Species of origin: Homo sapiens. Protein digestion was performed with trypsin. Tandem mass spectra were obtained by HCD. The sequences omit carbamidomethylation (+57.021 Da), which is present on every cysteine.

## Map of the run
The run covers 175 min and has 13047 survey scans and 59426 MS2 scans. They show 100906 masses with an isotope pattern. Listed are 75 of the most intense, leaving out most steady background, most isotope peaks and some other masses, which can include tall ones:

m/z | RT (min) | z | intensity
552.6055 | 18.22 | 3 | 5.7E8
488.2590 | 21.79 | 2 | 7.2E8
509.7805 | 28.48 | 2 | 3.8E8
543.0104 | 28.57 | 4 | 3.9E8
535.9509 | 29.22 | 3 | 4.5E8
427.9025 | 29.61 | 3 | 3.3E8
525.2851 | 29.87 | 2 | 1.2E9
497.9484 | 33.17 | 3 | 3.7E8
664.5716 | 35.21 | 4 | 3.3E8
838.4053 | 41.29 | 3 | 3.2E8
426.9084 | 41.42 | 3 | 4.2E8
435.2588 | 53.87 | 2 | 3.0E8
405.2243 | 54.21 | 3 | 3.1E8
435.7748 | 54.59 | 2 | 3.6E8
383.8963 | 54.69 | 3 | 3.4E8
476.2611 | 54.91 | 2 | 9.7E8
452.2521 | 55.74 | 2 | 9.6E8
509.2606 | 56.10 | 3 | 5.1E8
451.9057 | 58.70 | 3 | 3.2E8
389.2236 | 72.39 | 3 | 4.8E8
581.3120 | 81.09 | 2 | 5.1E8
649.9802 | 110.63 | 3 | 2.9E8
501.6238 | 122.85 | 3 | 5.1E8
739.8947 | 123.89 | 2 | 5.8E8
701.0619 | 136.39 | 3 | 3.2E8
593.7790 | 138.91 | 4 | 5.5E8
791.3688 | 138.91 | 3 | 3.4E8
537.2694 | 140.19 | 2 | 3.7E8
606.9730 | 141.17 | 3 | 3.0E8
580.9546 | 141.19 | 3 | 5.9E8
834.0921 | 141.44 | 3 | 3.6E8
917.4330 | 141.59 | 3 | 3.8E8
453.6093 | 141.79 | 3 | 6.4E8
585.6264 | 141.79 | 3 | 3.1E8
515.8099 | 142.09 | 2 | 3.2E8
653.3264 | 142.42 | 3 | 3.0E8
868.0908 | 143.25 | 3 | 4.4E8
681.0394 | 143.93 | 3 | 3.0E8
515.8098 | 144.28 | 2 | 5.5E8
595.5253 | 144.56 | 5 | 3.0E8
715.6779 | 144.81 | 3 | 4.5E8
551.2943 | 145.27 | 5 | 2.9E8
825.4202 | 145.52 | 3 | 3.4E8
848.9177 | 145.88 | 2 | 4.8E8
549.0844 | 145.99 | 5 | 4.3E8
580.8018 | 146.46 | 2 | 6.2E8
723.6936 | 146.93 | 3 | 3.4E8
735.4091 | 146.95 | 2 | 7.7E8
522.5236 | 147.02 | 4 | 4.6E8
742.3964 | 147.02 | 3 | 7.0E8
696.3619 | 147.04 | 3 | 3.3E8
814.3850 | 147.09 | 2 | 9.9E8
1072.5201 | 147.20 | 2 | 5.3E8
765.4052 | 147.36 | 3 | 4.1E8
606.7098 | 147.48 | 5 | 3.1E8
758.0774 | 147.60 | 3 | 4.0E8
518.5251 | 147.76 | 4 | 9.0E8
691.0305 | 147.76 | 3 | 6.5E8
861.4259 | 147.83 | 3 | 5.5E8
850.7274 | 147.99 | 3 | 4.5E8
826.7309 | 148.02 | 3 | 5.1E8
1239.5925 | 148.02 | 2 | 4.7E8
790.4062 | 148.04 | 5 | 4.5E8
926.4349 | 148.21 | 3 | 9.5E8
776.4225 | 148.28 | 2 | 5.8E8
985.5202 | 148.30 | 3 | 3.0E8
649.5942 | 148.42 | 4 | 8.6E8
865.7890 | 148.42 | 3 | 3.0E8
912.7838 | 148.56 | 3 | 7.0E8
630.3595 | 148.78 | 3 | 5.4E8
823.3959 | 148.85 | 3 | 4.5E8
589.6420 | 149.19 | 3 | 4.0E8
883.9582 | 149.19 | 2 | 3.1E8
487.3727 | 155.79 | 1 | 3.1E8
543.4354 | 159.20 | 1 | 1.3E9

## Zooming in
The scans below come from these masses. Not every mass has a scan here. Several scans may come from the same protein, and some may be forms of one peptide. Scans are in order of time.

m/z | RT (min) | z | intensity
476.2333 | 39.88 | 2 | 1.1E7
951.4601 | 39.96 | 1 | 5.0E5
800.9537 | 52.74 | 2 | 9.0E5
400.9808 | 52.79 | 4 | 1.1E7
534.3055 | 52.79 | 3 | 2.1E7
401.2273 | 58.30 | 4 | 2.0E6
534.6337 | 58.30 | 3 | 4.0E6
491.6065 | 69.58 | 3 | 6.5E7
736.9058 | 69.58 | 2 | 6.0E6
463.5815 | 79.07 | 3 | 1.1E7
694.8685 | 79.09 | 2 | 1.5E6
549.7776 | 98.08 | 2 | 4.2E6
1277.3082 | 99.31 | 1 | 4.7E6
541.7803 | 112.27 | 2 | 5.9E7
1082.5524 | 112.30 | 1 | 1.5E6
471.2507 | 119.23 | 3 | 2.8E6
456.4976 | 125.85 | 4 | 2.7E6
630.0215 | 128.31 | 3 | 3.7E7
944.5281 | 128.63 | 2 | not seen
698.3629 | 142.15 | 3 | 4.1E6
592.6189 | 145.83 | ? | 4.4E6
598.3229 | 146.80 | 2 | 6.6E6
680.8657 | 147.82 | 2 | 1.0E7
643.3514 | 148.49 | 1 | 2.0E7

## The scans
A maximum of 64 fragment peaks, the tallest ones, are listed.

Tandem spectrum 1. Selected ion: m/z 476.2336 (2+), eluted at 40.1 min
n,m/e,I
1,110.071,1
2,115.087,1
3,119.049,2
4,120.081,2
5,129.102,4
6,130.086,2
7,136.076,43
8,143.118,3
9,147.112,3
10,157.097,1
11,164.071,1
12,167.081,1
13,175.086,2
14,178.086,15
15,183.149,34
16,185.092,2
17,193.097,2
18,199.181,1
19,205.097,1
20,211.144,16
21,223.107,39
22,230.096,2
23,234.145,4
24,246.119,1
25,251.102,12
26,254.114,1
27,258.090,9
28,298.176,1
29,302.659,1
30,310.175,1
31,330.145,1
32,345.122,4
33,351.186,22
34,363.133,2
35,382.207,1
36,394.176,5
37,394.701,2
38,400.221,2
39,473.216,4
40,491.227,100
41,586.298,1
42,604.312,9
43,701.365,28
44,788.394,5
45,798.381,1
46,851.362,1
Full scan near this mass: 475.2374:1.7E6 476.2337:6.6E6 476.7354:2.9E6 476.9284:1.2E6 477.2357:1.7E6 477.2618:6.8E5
Possible identities:
#1 YSPLPCSK, probability 0.99
Peak annotations:
147.112,y1
234.145,y2
394.176,y3
491.227,y4
246.119,y4^2+
604.312,y5
302.659,y5^2+
701.365,y6
351.186,y6^2+
788.394,y7
394.701,y7^2+
251.102,b2
129.102,y1-H2O
130.086,y1-NH3
473.216,y4-H2O
586.298,y5-H2O
330.145,b3-H2O
223.107,a2
157.097,int. SP-CO
167.081,int. SP-H2O
183.149,int. PL-CO
185.092,int. SP
211.144,int. PL
230.096,int. PC-CO
258.090,int. PC
298.176,int. SPL
345.122,int. PCS
136.076,imm. Y

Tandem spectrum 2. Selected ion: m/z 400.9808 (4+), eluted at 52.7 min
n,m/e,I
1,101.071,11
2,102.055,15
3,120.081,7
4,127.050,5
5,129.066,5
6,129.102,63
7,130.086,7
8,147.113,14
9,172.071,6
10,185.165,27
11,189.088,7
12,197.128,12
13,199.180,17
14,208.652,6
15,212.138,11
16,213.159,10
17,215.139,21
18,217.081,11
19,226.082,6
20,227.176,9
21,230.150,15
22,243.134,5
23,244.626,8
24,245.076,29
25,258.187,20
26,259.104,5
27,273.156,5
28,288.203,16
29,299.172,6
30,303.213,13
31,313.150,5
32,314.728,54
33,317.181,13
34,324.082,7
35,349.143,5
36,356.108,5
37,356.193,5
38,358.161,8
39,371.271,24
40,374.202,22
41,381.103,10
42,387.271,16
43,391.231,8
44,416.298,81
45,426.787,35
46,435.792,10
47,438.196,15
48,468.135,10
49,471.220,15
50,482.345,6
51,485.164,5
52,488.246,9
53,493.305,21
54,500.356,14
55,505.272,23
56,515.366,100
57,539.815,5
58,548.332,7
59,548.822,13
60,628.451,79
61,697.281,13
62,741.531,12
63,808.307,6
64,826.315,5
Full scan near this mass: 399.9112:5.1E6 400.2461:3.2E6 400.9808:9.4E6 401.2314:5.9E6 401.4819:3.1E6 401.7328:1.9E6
Possible identities:
#1 KTSGNQDEILVIRK, probability 0.99
Peak annotations:
147.113,y1
303.213,y2
416.298,y3
208.652,y3^2+
515.366,y4
258.187,y4^2+
628.451,y5
314.728,y5^2+
741.531,y6
371.271,y6^2+
435.792,y7^2+
493.305,y8^2+
230.150,b2
317.181,b3
374.202,b4
488.246,b5
244.626,b5^2+
129.102,y1-H2O
130.086,y1-NH3
426.787,y7-H2O^2+
548.332,y9-H2O^2+
548.822,y9-NH3^2+
212.138,b2-H2O
299.172,b3-H2O
356.193,b4-H2O
471.220,b5-NH3
172.071,int. GN
185.165,int. LV-CO
189.088,int. TS
199.180,int. IL-CO
213.159,int. LV
215.139,int. EI-CO
217.081,int. DE-CO
227.176,int. IL
243.134,int. EI
245.076,int. DE
259.104,int. SGN
358.161,int. DEI
482.345,int. LVIR
101.071,imm. Q
102.055,imm. E

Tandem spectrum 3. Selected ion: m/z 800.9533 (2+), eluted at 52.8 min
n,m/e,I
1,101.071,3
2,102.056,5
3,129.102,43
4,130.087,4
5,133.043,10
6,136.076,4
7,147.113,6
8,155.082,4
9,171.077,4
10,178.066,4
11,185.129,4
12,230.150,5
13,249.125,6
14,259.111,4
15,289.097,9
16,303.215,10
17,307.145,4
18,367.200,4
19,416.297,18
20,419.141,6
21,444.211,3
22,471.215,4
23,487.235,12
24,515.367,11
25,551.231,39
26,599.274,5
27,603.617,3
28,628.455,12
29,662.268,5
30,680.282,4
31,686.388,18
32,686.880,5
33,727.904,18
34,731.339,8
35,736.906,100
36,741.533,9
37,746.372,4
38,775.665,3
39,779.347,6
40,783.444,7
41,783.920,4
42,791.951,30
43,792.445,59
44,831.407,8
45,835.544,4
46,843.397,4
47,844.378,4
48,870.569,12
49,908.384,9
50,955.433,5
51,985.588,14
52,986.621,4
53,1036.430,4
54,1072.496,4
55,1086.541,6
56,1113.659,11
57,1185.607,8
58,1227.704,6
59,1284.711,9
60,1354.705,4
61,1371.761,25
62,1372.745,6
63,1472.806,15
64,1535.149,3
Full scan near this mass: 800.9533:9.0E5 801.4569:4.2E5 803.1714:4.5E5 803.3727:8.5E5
The same neutral mass as scan 2, at another charge and at about the same time. Shared peaks include scan 2's b2, y1, y2, y3, y4, y5 and y6.
Possible identities:
#1 KTSGNQDEILVIRK, probability 0.99
Peak annotations:
147.113,y1
303.215,y2
416.297,y3
515.367,y4
628.455,y5
741.533,y6
870.569,y7
985.588,y8
1113.659,y9
1227.704,y10
1284.711,y11
1371.761,y12
686.388,y12^2+
1472.806,y13
736.906,y13^2+
230.150,b2
731.339,b7
487.235,b9^2+
1086.541,b10
1185.607,b11
727.904,b13^2+
129.102,y1-H2O
130.087,y1-NH3
471.215,b5-NH3
599.274,b6-NH3
955.433,b9-H2O
791.951,parent-H2O^2+
792.445,parent-NH3^2+
101.071,imm. Q
102.056,imm. E

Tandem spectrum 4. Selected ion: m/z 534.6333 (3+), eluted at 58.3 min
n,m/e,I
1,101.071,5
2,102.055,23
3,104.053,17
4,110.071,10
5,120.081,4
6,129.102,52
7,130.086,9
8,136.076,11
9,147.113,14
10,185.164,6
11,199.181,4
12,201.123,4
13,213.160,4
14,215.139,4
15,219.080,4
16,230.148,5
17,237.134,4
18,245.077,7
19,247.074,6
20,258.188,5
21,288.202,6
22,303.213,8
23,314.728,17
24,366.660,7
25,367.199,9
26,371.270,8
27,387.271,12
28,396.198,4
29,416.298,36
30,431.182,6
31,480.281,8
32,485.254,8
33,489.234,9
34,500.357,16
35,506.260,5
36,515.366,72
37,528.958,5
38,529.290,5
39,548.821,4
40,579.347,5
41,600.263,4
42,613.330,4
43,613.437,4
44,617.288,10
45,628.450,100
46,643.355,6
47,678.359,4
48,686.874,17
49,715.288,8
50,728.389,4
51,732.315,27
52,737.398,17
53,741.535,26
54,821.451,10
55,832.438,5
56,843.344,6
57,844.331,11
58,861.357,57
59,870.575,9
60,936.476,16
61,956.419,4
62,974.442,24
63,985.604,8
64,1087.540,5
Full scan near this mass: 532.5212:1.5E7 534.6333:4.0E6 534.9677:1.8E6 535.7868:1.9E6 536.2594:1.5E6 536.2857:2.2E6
Relative to scan 2, this peptide measures about 0.98 Da heavier. The peaks in common include scan 2's y2, y3, y4, y4^2+, y5, y5^2+, y6 and y6^2+. Moved by the same mass: scan 2's b5 to 489.234.
Possible identities:
#1 KTSGN[Deamidated]QDEILVIRK, probability 0.90
Peak annotations:
147.113,y1
303.213,y2
416.298,y3
515.366,y4
258.188,y4^2+
628.450,y5
314.728,y5^2+
741.535,y6
371.270,y6^2+
870.575,y7
985.604,y8
643.355,y11^2+
686.874,y12^2+
737.398,y13^2+
230.148,b2
489.234,b5
617.288,b6
732.315,b7
366.660,b7^2+
861.357,b8
431.182,b8^2+
974.442,b9
728.389,b13^2+
129.102,y1-H2O
130.086,y1-NH3
548.821,y9-NH3^2+
678.359,y12-NH3^2+
600.263,b6-NH3
715.288,b7-NH3
843.344,b8-H2O
844.331,b8-NH3
528.958,parent-NH3^3+
185.164,int. LV-CO
213.160,int. LV
245.077,int. DE
101.071,imm. Q
102.055,imm. E
529.290,parent-NH3^3+ M+1

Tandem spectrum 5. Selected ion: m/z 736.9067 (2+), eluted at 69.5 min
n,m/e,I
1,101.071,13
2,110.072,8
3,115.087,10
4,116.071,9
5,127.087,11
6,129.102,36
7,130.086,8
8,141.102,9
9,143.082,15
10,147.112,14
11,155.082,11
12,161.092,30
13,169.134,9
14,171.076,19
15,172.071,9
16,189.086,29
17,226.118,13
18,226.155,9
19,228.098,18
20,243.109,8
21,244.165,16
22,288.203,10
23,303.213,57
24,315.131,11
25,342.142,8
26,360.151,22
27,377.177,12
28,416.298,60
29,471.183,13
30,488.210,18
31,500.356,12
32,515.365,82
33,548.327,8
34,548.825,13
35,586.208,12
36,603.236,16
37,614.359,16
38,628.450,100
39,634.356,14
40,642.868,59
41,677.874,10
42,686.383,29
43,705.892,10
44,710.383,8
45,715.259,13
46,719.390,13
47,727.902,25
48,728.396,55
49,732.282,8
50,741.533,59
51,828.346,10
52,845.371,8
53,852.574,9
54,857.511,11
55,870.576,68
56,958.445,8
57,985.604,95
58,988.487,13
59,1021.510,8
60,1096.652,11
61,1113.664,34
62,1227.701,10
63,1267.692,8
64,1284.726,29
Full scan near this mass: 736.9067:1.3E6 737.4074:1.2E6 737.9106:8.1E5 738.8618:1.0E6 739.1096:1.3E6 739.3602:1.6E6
Relative to scan 3, the neutral mass is about 128.09 Da lighter. Recurring here: that scan's y5, y6, y7, y8, y9, y10, y11 and y12^2+. Moved by the same mass: that scan's b7 to 603.236 (b6 here), b10 to 958.445 (b9 here).
Possible identities:
#1 TSGNQDEILVIRK, probability 0.99
Peak annotations:
147.112,y1
303.213,y2
416.298,y3
515.365,y4
628.450,y5
741.533,y6
870.576,y7
985.604,y8
1113.664,y9
1227.701,y10
614.359,y10^2+
1284.726,y11
642.868,y11^2+
686.383,y12^2+
189.086,b2
360.151,b4
488.210,b5
603.236,b6
732.282,b7
845.371,b8
958.445,b9
129.102,y1-H2O
130.086,y1-NH3
852.574,y7-H2O
548.327,y9-H2O^2+
548.825,y9-NH3^2+
1267.692,y11-NH3
634.356,y11-NH3^2+
677.874,y12-NH3^2+
171.076,b2-H2O
228.098,b3-H2O
342.142,b4-H2O
471.183,b5-NH3
586.208,b6-NH3
715.259,b7-NH3
161.092,a2
727.902,parent-H2O^2+
728.396,parent-NH3^2+
172.071,int. GN
243.109,int. NQ
101.071,imm. Q

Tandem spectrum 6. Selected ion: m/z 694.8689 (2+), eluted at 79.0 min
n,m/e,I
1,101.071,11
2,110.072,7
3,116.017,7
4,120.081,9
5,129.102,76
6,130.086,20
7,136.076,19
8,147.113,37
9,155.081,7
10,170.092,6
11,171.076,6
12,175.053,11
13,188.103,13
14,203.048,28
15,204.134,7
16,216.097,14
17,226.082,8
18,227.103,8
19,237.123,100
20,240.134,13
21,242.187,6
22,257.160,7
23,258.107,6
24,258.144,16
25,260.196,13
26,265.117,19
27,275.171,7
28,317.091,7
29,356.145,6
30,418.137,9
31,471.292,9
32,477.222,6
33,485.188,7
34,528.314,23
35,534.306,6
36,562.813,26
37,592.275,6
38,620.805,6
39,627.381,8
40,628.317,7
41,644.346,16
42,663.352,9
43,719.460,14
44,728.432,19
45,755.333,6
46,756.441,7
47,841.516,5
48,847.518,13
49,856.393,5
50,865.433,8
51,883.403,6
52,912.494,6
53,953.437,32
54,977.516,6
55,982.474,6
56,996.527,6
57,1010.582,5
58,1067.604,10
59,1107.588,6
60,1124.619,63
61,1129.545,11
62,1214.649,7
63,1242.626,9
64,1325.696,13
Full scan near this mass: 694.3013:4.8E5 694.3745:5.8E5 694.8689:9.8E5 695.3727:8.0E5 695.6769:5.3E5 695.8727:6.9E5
Possible identities:
#1 TYGGYQGRVFLK, probability 0.99
Peak annotations:
147.113,y1
260.196,y2
719.460,y6
847.518,y7
1010.582,y8
1067.604,y9
534.306,y9^2+
1124.619,y10
562.813,y10^2+
644.346,y11^2+
265.117,b2
883.403,b8
982.474,b9
1129.545,b10
1242.626,b11
129.102,y1-H2O
130.086,y1-NH3
242.187,y2-H2O
1107.588,y10-NH3
237.123,a2
101.071,imm. Q
120.081,imm. F
136.076,imm. Y

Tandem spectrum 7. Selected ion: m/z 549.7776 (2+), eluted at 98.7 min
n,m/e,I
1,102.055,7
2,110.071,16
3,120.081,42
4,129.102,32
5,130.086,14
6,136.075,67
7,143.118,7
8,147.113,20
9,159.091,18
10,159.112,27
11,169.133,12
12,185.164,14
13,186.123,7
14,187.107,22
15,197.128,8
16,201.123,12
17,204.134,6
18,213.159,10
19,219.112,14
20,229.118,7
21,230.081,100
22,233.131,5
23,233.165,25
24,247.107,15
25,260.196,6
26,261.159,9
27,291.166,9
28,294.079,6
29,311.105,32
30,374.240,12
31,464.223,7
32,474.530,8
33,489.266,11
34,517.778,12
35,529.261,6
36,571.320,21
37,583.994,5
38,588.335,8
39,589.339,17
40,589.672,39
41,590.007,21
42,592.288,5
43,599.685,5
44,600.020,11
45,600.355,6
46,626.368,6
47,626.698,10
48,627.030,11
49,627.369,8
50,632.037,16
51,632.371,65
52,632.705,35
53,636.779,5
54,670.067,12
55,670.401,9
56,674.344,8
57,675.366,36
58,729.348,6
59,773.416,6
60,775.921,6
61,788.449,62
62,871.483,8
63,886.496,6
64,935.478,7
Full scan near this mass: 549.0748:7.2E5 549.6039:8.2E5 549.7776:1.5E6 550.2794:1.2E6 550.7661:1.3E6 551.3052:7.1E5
Possible identities:
#1 YM[Oxidation]LSVDNLK, probability 0.99
Peak annotations:
147.113,y1
260.196,y2
374.240,y3
489.266,y4
588.335,y5
675.366,y6
788.449,y7
935.478,y8
311.105,b2
129.102,y1-H2O
130.086,y1-NH3
871.483,y8-CH4SO
247.107,b2-CH4SO
517.778,parent-CH4SO^2+
136.075,imm. Y

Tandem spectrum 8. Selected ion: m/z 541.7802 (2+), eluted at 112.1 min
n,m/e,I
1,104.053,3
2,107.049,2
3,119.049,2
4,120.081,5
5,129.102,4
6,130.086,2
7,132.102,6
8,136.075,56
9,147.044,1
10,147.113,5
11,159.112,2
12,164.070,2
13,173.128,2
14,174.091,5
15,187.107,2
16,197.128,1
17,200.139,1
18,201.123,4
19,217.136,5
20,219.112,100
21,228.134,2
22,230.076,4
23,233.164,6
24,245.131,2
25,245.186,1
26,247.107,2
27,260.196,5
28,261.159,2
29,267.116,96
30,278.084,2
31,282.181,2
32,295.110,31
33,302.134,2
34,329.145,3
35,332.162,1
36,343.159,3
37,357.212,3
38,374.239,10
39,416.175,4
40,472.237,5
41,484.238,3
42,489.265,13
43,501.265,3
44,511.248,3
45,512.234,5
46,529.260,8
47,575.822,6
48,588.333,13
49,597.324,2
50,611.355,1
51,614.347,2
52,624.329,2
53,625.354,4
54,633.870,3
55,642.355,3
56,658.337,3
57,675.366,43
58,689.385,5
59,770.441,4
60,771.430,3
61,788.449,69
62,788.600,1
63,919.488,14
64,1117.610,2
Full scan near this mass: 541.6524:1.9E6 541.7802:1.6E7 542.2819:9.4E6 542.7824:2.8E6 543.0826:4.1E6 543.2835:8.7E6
Against scan 7, this peptide measures about 15.99 Da lighter. Shared peaks include that scan's y1, y2, y3, y4, y5, y6 and y7. Shifted by that mass: that scan's b2 to 295.110, y8 to 919.488.
Possible identities:
#1 YMLSVDNLK, probability 0.99
Peak annotations:
147.113,y1
260.196,y2
374.239,y3
489.265,y4
588.333,y5
675.366,y6
788.449,y7
919.488,y8
295.110,b2
129.102,y1-H2O
130.086,y1-NH3
357.212,y3-NH3
472.237,y4-NH3
658.337,y6-NH3
770.441,y7-H2O
267.116,a2
159.112,int. SV-CO
173.128,int. LS-CO
187.107,int. SV
200.139,int. NL-CO
201.123,int. LS
217.136,int. ML-CO
228.134,int. NL
230.076,int. DN
245.131,int. ML
302.134,int. SVD
329.145,int. VDN
332.162,int. MLS
343.159,int. DNL
416.175,int. SVDN
104.053,imm. M
136.075,imm. Y

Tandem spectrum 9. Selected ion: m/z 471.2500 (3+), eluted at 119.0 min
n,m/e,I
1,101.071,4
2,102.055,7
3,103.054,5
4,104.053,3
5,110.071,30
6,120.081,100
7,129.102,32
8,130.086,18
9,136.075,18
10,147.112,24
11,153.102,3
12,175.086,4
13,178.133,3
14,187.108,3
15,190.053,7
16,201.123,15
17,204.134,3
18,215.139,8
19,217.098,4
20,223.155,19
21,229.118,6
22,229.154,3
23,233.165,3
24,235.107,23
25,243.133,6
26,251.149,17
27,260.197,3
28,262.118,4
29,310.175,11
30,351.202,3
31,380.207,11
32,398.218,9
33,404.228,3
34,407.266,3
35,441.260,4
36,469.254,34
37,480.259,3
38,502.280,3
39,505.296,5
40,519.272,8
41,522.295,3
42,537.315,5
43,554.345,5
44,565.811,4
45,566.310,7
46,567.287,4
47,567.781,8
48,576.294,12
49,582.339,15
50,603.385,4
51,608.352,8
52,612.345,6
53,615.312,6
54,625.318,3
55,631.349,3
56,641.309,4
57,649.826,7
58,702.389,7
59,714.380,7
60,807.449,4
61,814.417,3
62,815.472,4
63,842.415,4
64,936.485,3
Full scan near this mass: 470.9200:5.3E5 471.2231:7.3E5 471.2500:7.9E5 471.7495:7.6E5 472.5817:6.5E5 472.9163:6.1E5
Possible identities:
#1 IFNTEQRNVYK, probability 0.50
#2 LFNTEQRNVYK, probability 0.50
The I/L forms fit the peaks equally well.
Peak annotations for the leading candidate:
147.112,y1
310.175,y2
807.449,y6
404.228,y6^2+
936.485,y7
519.272,y8^2+
576.294,y9^2+
649.826,y10^2+
129.102,y1-H2O
130.086,y1-NH3
567.287,y9-H2O^2+
567.781,y9-NH3^2+
641.309,y10-NH3^2+
233.165,a2
101.071,imm. Q
102.055,imm. E
120.081,imm. F
136.075,imm. Y

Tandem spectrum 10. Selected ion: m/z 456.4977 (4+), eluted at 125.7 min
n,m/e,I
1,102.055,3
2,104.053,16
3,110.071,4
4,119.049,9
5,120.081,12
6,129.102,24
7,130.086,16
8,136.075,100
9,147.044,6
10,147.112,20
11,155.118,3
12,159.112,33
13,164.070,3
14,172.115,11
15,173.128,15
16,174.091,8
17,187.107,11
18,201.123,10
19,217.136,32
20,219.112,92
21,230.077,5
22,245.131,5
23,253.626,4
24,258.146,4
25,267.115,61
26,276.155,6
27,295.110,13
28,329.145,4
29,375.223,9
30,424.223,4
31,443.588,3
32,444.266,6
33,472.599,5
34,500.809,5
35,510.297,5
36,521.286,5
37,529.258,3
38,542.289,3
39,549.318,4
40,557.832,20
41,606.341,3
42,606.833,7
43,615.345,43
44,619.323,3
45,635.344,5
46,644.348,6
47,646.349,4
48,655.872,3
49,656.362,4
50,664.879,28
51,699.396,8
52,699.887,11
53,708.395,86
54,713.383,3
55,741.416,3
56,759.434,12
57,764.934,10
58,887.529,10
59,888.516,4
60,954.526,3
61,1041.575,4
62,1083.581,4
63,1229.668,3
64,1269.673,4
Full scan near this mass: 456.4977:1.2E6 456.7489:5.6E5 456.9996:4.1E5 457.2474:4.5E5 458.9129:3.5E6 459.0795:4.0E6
Possible identities:
#1 YMLSVDNLKLRDVEK, probability 0.99
Peak annotations:
147.112,y1
276.155,y2
375.223,y3
646.349,y5
759.434,y6
887.529,y7
444.266,y7^2+
500.809,y8^2+
557.832,y9^2+
615.345,y10^2+
664.879,y11^2+
443.588,y11^3+
708.395,y12^2+
472.599,y12^3+
764.934,y13^2+
510.297,y13^3+
295.110,b2
129.102,y1-H2O
130.086,y1-NH3
258.146,y2-H2O
549.318,y9-NH3^2+
606.341,y10-H2O^2+
606.833,y10-NH3^2+
655.872,y11-H2O^2+
656.362,y11-NH3^2+
699.887,y12-NH3^2+
267.115,a2
159.112,int. SV-CO
173.128,int. LS-CO
187.107,int. SV
201.123,int. LS
217.136,int. ML-CO
230.077,int. DN
245.131,int. ML
329.145,int. VDN
102.055,imm. E
104.053,imm. M
136.075,imm. Y

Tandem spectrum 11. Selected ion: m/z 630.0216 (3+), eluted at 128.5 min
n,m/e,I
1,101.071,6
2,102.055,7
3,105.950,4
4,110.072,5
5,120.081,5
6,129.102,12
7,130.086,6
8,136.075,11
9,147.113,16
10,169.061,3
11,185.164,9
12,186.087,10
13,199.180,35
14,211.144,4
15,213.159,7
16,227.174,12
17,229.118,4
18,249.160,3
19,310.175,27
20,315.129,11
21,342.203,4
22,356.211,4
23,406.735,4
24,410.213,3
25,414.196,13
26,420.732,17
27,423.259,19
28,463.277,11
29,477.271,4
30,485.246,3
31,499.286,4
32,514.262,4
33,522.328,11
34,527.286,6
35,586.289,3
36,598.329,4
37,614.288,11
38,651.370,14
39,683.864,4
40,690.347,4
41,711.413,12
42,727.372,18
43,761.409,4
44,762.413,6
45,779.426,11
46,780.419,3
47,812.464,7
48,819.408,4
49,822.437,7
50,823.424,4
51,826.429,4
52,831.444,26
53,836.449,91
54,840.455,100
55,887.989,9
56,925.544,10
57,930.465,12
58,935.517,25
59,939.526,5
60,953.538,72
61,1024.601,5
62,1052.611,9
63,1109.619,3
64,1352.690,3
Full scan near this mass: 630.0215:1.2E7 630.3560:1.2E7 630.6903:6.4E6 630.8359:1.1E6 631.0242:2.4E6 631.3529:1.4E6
Possible identities:
#1 IIQRAEELVGQEVLYK, probability 0.99
Peak annotations:
147.113,y1
310.175,y2
423.259,y3
522.328,y4
651.370,y5
779.426,y6
836.449,y7
935.517,y8
831.444,y14^2+
887.989,y15^2+
227.174,b2
711.413,b6
356.211,b6^2+
840.455,b7
420.732,b7^2+
953.538,b8
477.271,b8^2+
1052.611,b9
1109.619,b10
683.864,b12^2+
129.102,y1-H2O
130.086,y1-NH3
410.213,y7-NH3^2+
822.437,b7-H2O
823.424,b7-NH3
199.180,a2
812.464,a7
925.544,a8
185.164,int. LV-CO
186.087,int. GQ
213.159,int. LV
229.118,int. EV
315.129,int. GQE
342.203,int. ELV
414.196,int. VGQE
485.246,int. QRAE
101.071,imm. Q
102.055,imm. E
136.075,imm. Y

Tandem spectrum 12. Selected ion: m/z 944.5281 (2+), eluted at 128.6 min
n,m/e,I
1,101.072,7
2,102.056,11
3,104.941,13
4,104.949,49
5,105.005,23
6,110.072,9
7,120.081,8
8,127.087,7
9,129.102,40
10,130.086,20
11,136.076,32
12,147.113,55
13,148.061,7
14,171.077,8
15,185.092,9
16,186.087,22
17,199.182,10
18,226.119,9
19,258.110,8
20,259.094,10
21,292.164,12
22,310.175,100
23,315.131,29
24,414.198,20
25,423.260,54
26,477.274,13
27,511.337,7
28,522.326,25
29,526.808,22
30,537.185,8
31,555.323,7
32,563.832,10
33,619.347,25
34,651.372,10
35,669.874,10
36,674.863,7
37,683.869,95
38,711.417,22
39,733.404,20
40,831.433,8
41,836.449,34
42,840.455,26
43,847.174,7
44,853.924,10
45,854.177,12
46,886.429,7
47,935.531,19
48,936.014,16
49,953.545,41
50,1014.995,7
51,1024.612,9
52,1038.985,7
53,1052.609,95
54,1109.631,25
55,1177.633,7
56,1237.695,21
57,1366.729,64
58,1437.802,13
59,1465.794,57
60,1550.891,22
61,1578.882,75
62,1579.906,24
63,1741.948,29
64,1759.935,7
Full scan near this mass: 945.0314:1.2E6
Same neutral mass as scan 11, at another charge and at about the same time. The peaks in common include scan 11's b10, b12^2+, y1, y2, y3, y4, y5 and y7.
Possible identities:
#1 IIQRAEELVGQEVLYK, probability 0.99
Peak annotations:
147.113,y1
310.175,y2
423.260,y3
522.326,y4
651.372,y5
836.449,y7
1177.633,y10
511.337,b4
711.417,b6
840.455,b7
953.545,b8
477.274,b8^2+
1052.609,b9
526.808,b9^2+
1109.631,b10
555.323,b10^2+
1237.695,b11
619.347,b11^2+
1366.729,b12
683.869,b12^2+
1465.794,b13
733.404,b13^2+
1578.882,b14
1741.948,b15
129.102,y1-H2O
130.086,y1-NH3
292.164,y2-H2O
674.863,b12-H2O^2+
199.182,a2
1024.612,a9
1437.802,a13
1550.891,a14
936.014,parent-NH3^2+
186.087,int. GQ
258.110,int. QE
259.094,int. EE
315.131,int. GQE
414.198,int. VGQE
101.072,imm. Q
102.056,imm. E
136.076,imm. Y

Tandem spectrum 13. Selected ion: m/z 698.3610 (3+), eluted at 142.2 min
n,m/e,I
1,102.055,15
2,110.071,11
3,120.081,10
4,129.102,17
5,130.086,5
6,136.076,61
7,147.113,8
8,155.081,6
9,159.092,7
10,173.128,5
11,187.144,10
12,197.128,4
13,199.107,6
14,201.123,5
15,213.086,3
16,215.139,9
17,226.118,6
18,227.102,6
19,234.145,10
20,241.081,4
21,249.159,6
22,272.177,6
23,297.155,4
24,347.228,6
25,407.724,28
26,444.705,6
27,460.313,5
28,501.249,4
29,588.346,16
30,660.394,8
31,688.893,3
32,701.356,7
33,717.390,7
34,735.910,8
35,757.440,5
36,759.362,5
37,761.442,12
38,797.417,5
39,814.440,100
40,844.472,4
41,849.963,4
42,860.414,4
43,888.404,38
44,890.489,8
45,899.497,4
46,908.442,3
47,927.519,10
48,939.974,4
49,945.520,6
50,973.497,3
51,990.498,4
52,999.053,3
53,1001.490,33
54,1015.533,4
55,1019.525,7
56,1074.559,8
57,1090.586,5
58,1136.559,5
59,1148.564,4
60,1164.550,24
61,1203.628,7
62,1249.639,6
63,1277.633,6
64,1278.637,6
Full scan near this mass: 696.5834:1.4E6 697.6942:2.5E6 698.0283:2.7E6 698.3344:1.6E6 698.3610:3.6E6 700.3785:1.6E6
Possible identities:
#1 ITLRLCSTEEETAELLSK, probability 0.99
Peak annotations:
147.113,y1
234.145,y2
347.228,y3
460.313,y4
660.394,y6
761.442,y7
890.489,y8
1019.525,y9
1148.564,y10
939.974,y16^2+
990.498,y17^2+
215.139,b2
757.440,b6
844.472,b7
945.520,b8
1074.559,b9
129.102,y1-H2O
130.086,y1-NH3
197.128,b2-H2O
927.519,b8-H2O
187.144,a2
102.055,imm. E

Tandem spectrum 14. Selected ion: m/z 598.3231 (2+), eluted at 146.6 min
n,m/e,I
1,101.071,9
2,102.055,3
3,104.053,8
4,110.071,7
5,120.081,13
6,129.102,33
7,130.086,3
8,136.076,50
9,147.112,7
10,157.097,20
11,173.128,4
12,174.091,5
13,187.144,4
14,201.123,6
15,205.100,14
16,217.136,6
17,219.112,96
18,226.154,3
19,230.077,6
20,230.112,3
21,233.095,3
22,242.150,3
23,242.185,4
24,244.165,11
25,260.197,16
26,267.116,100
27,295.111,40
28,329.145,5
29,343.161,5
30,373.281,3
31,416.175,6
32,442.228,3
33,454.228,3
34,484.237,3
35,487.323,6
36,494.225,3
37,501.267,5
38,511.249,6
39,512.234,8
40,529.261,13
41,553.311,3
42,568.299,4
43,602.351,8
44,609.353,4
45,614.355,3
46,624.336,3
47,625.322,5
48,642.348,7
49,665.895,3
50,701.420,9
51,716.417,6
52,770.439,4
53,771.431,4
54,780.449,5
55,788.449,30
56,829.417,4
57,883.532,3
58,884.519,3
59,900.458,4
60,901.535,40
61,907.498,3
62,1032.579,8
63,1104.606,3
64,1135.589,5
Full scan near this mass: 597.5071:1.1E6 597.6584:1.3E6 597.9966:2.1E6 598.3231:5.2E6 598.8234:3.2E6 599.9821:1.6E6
Relative to scan 8, this peptide measures about 113.09 Da heavier. Recurring here: scan 8's b2. Moved by the same mass: that scan's y1 to 260.197 (y2 here), y2 to 373.281 (y3 here), y3 to 487.323 (y4 here), y4 to 602.351 (y5 here), y5 to 701.420 (y6 here).
Possible identities:
#1 YMLSVDNLKL, probability 0.99
Peak annotations:
260.197,y2
373.281,y3
487.323,y4
602.351,y5
701.420,y6
788.449,y7
901.535,y8
1032.579,y9
295.111,b2
242.185,y2-H2O
770.439,y7-H2O
771.431,y7-NH3
883.532,y8-H2O
267.116,a2
173.128,int. LS-CO
201.123,int. LS
230.077,int. DN
329.145,int. VDN
343.161,int. DNL
416.175,int. SVDN
442.228,int. VDNL
104.053,imm. M
136.076,imm. Y

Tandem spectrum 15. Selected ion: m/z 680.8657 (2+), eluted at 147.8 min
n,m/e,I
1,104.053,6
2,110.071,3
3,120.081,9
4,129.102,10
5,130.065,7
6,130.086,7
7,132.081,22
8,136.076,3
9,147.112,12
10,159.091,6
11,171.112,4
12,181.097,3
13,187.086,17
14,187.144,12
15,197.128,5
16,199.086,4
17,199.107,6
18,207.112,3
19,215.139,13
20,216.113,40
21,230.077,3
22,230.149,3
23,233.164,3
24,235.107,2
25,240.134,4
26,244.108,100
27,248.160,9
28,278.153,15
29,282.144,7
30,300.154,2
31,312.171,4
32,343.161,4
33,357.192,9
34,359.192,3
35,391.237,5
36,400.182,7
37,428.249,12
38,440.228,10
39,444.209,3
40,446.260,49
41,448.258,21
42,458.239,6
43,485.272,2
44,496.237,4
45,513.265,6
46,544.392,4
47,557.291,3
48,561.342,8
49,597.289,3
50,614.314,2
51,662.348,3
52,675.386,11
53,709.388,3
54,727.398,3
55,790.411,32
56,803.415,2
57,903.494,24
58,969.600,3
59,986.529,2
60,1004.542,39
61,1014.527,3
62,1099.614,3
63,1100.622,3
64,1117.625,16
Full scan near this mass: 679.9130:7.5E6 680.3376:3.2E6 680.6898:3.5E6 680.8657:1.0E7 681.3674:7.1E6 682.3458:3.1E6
Possible identities:
#1 GWLTIN[Deamidated]NIGIMK, probability 0.95
Peak annotations:
147.112,y1
278.153,y2
391.237,y3
448.258,y4
561.342,y5
675.386,y6
790.411,y7
903.494,y8
1004.542,y9
1117.625,y10
244.108,b2
357.192,b3
458.239,b4
129.102,y1-H2O
130.086,y1-NH3
986.529,y9-H2O
1099.614,y10-H2O
440.228,b4-H2O
216.113,a2
171.112,int. IG
187.144,int. LT-CO
197.128,int. LT-H2O
215.139,int. LT
230.077,int. N[Deamidated]N
343.161,int. IN[Deamidated]N
400.182,int. N[Deamidated]NIG
444.209,int. TIN[Deamidated]N
104.053,imm. M
159.091,imm. W
1100.622,y10-H2O M+1

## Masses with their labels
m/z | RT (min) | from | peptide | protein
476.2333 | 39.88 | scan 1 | YSPLPCSK | PLAAT3
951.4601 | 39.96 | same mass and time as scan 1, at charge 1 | YSPLPCSK | PLAAT3
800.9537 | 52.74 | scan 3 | KTSGNQDEILVIRK | DNM1
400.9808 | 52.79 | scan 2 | KTSGNQDEILVIRK | DNM1
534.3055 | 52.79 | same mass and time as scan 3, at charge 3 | KTSGNQDEILVIRK | DNM1
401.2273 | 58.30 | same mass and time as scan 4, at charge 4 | KTSGN[Deamidated]QDEILVIRK | DNM1
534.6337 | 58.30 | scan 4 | KTSGN[Deamidated]QDEILVIRK | DNM1
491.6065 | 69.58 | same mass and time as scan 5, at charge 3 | TSGNQDEILVIRK | DNM1
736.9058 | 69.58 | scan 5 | TSGNQDEILVIRK | DNM1
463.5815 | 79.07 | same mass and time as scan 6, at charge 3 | TYGGYQGRVFLK | HAPLN1
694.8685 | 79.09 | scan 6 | TYGGYQGRVFLK | HAPLN1
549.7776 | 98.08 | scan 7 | YM[Oxidation]LSVDNLK | DNM1
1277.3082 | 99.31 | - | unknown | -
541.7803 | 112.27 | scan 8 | YMLSVDNLK | DNM1
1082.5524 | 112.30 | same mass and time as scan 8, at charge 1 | YMLSVDNLK | DNM1
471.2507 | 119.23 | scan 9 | IFNTEQRNVYK (I or L uncertain) | DNM1 (or a close relative)
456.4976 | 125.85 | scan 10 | YMLSVDNLKLRDVEK | DNM1
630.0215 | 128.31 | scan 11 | IIQRAEELVGQEVLYK | PLAAT3
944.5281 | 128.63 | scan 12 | IIQRAEELVGQEVLYK | PLAAT3
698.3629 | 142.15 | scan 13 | ITLRLCSTEEETAELLSK | INPP1
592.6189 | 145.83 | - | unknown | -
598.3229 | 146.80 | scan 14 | YMLSVDNLKL | DNM1
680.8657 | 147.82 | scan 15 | GWLTIN[Deamidated]NIGIMK | DNM1
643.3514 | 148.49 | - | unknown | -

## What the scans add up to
- Scans 1, 11 and 12: 2 peptides of Phospholipase A and acyltransferase 3 (PLAAT3, P53816). These scans cover residues 84-107 of its 162 residues.
- Scans 2, 3, 4, 5, 7, 8, 9, 10, 14 and 15: 7 peptides of Dynamin-1 (DNM1, Q05193). These scans cover residues 510-535, 563-577 and 588-598 of its 864 residues. 1 of the peptides could also come from a close relative.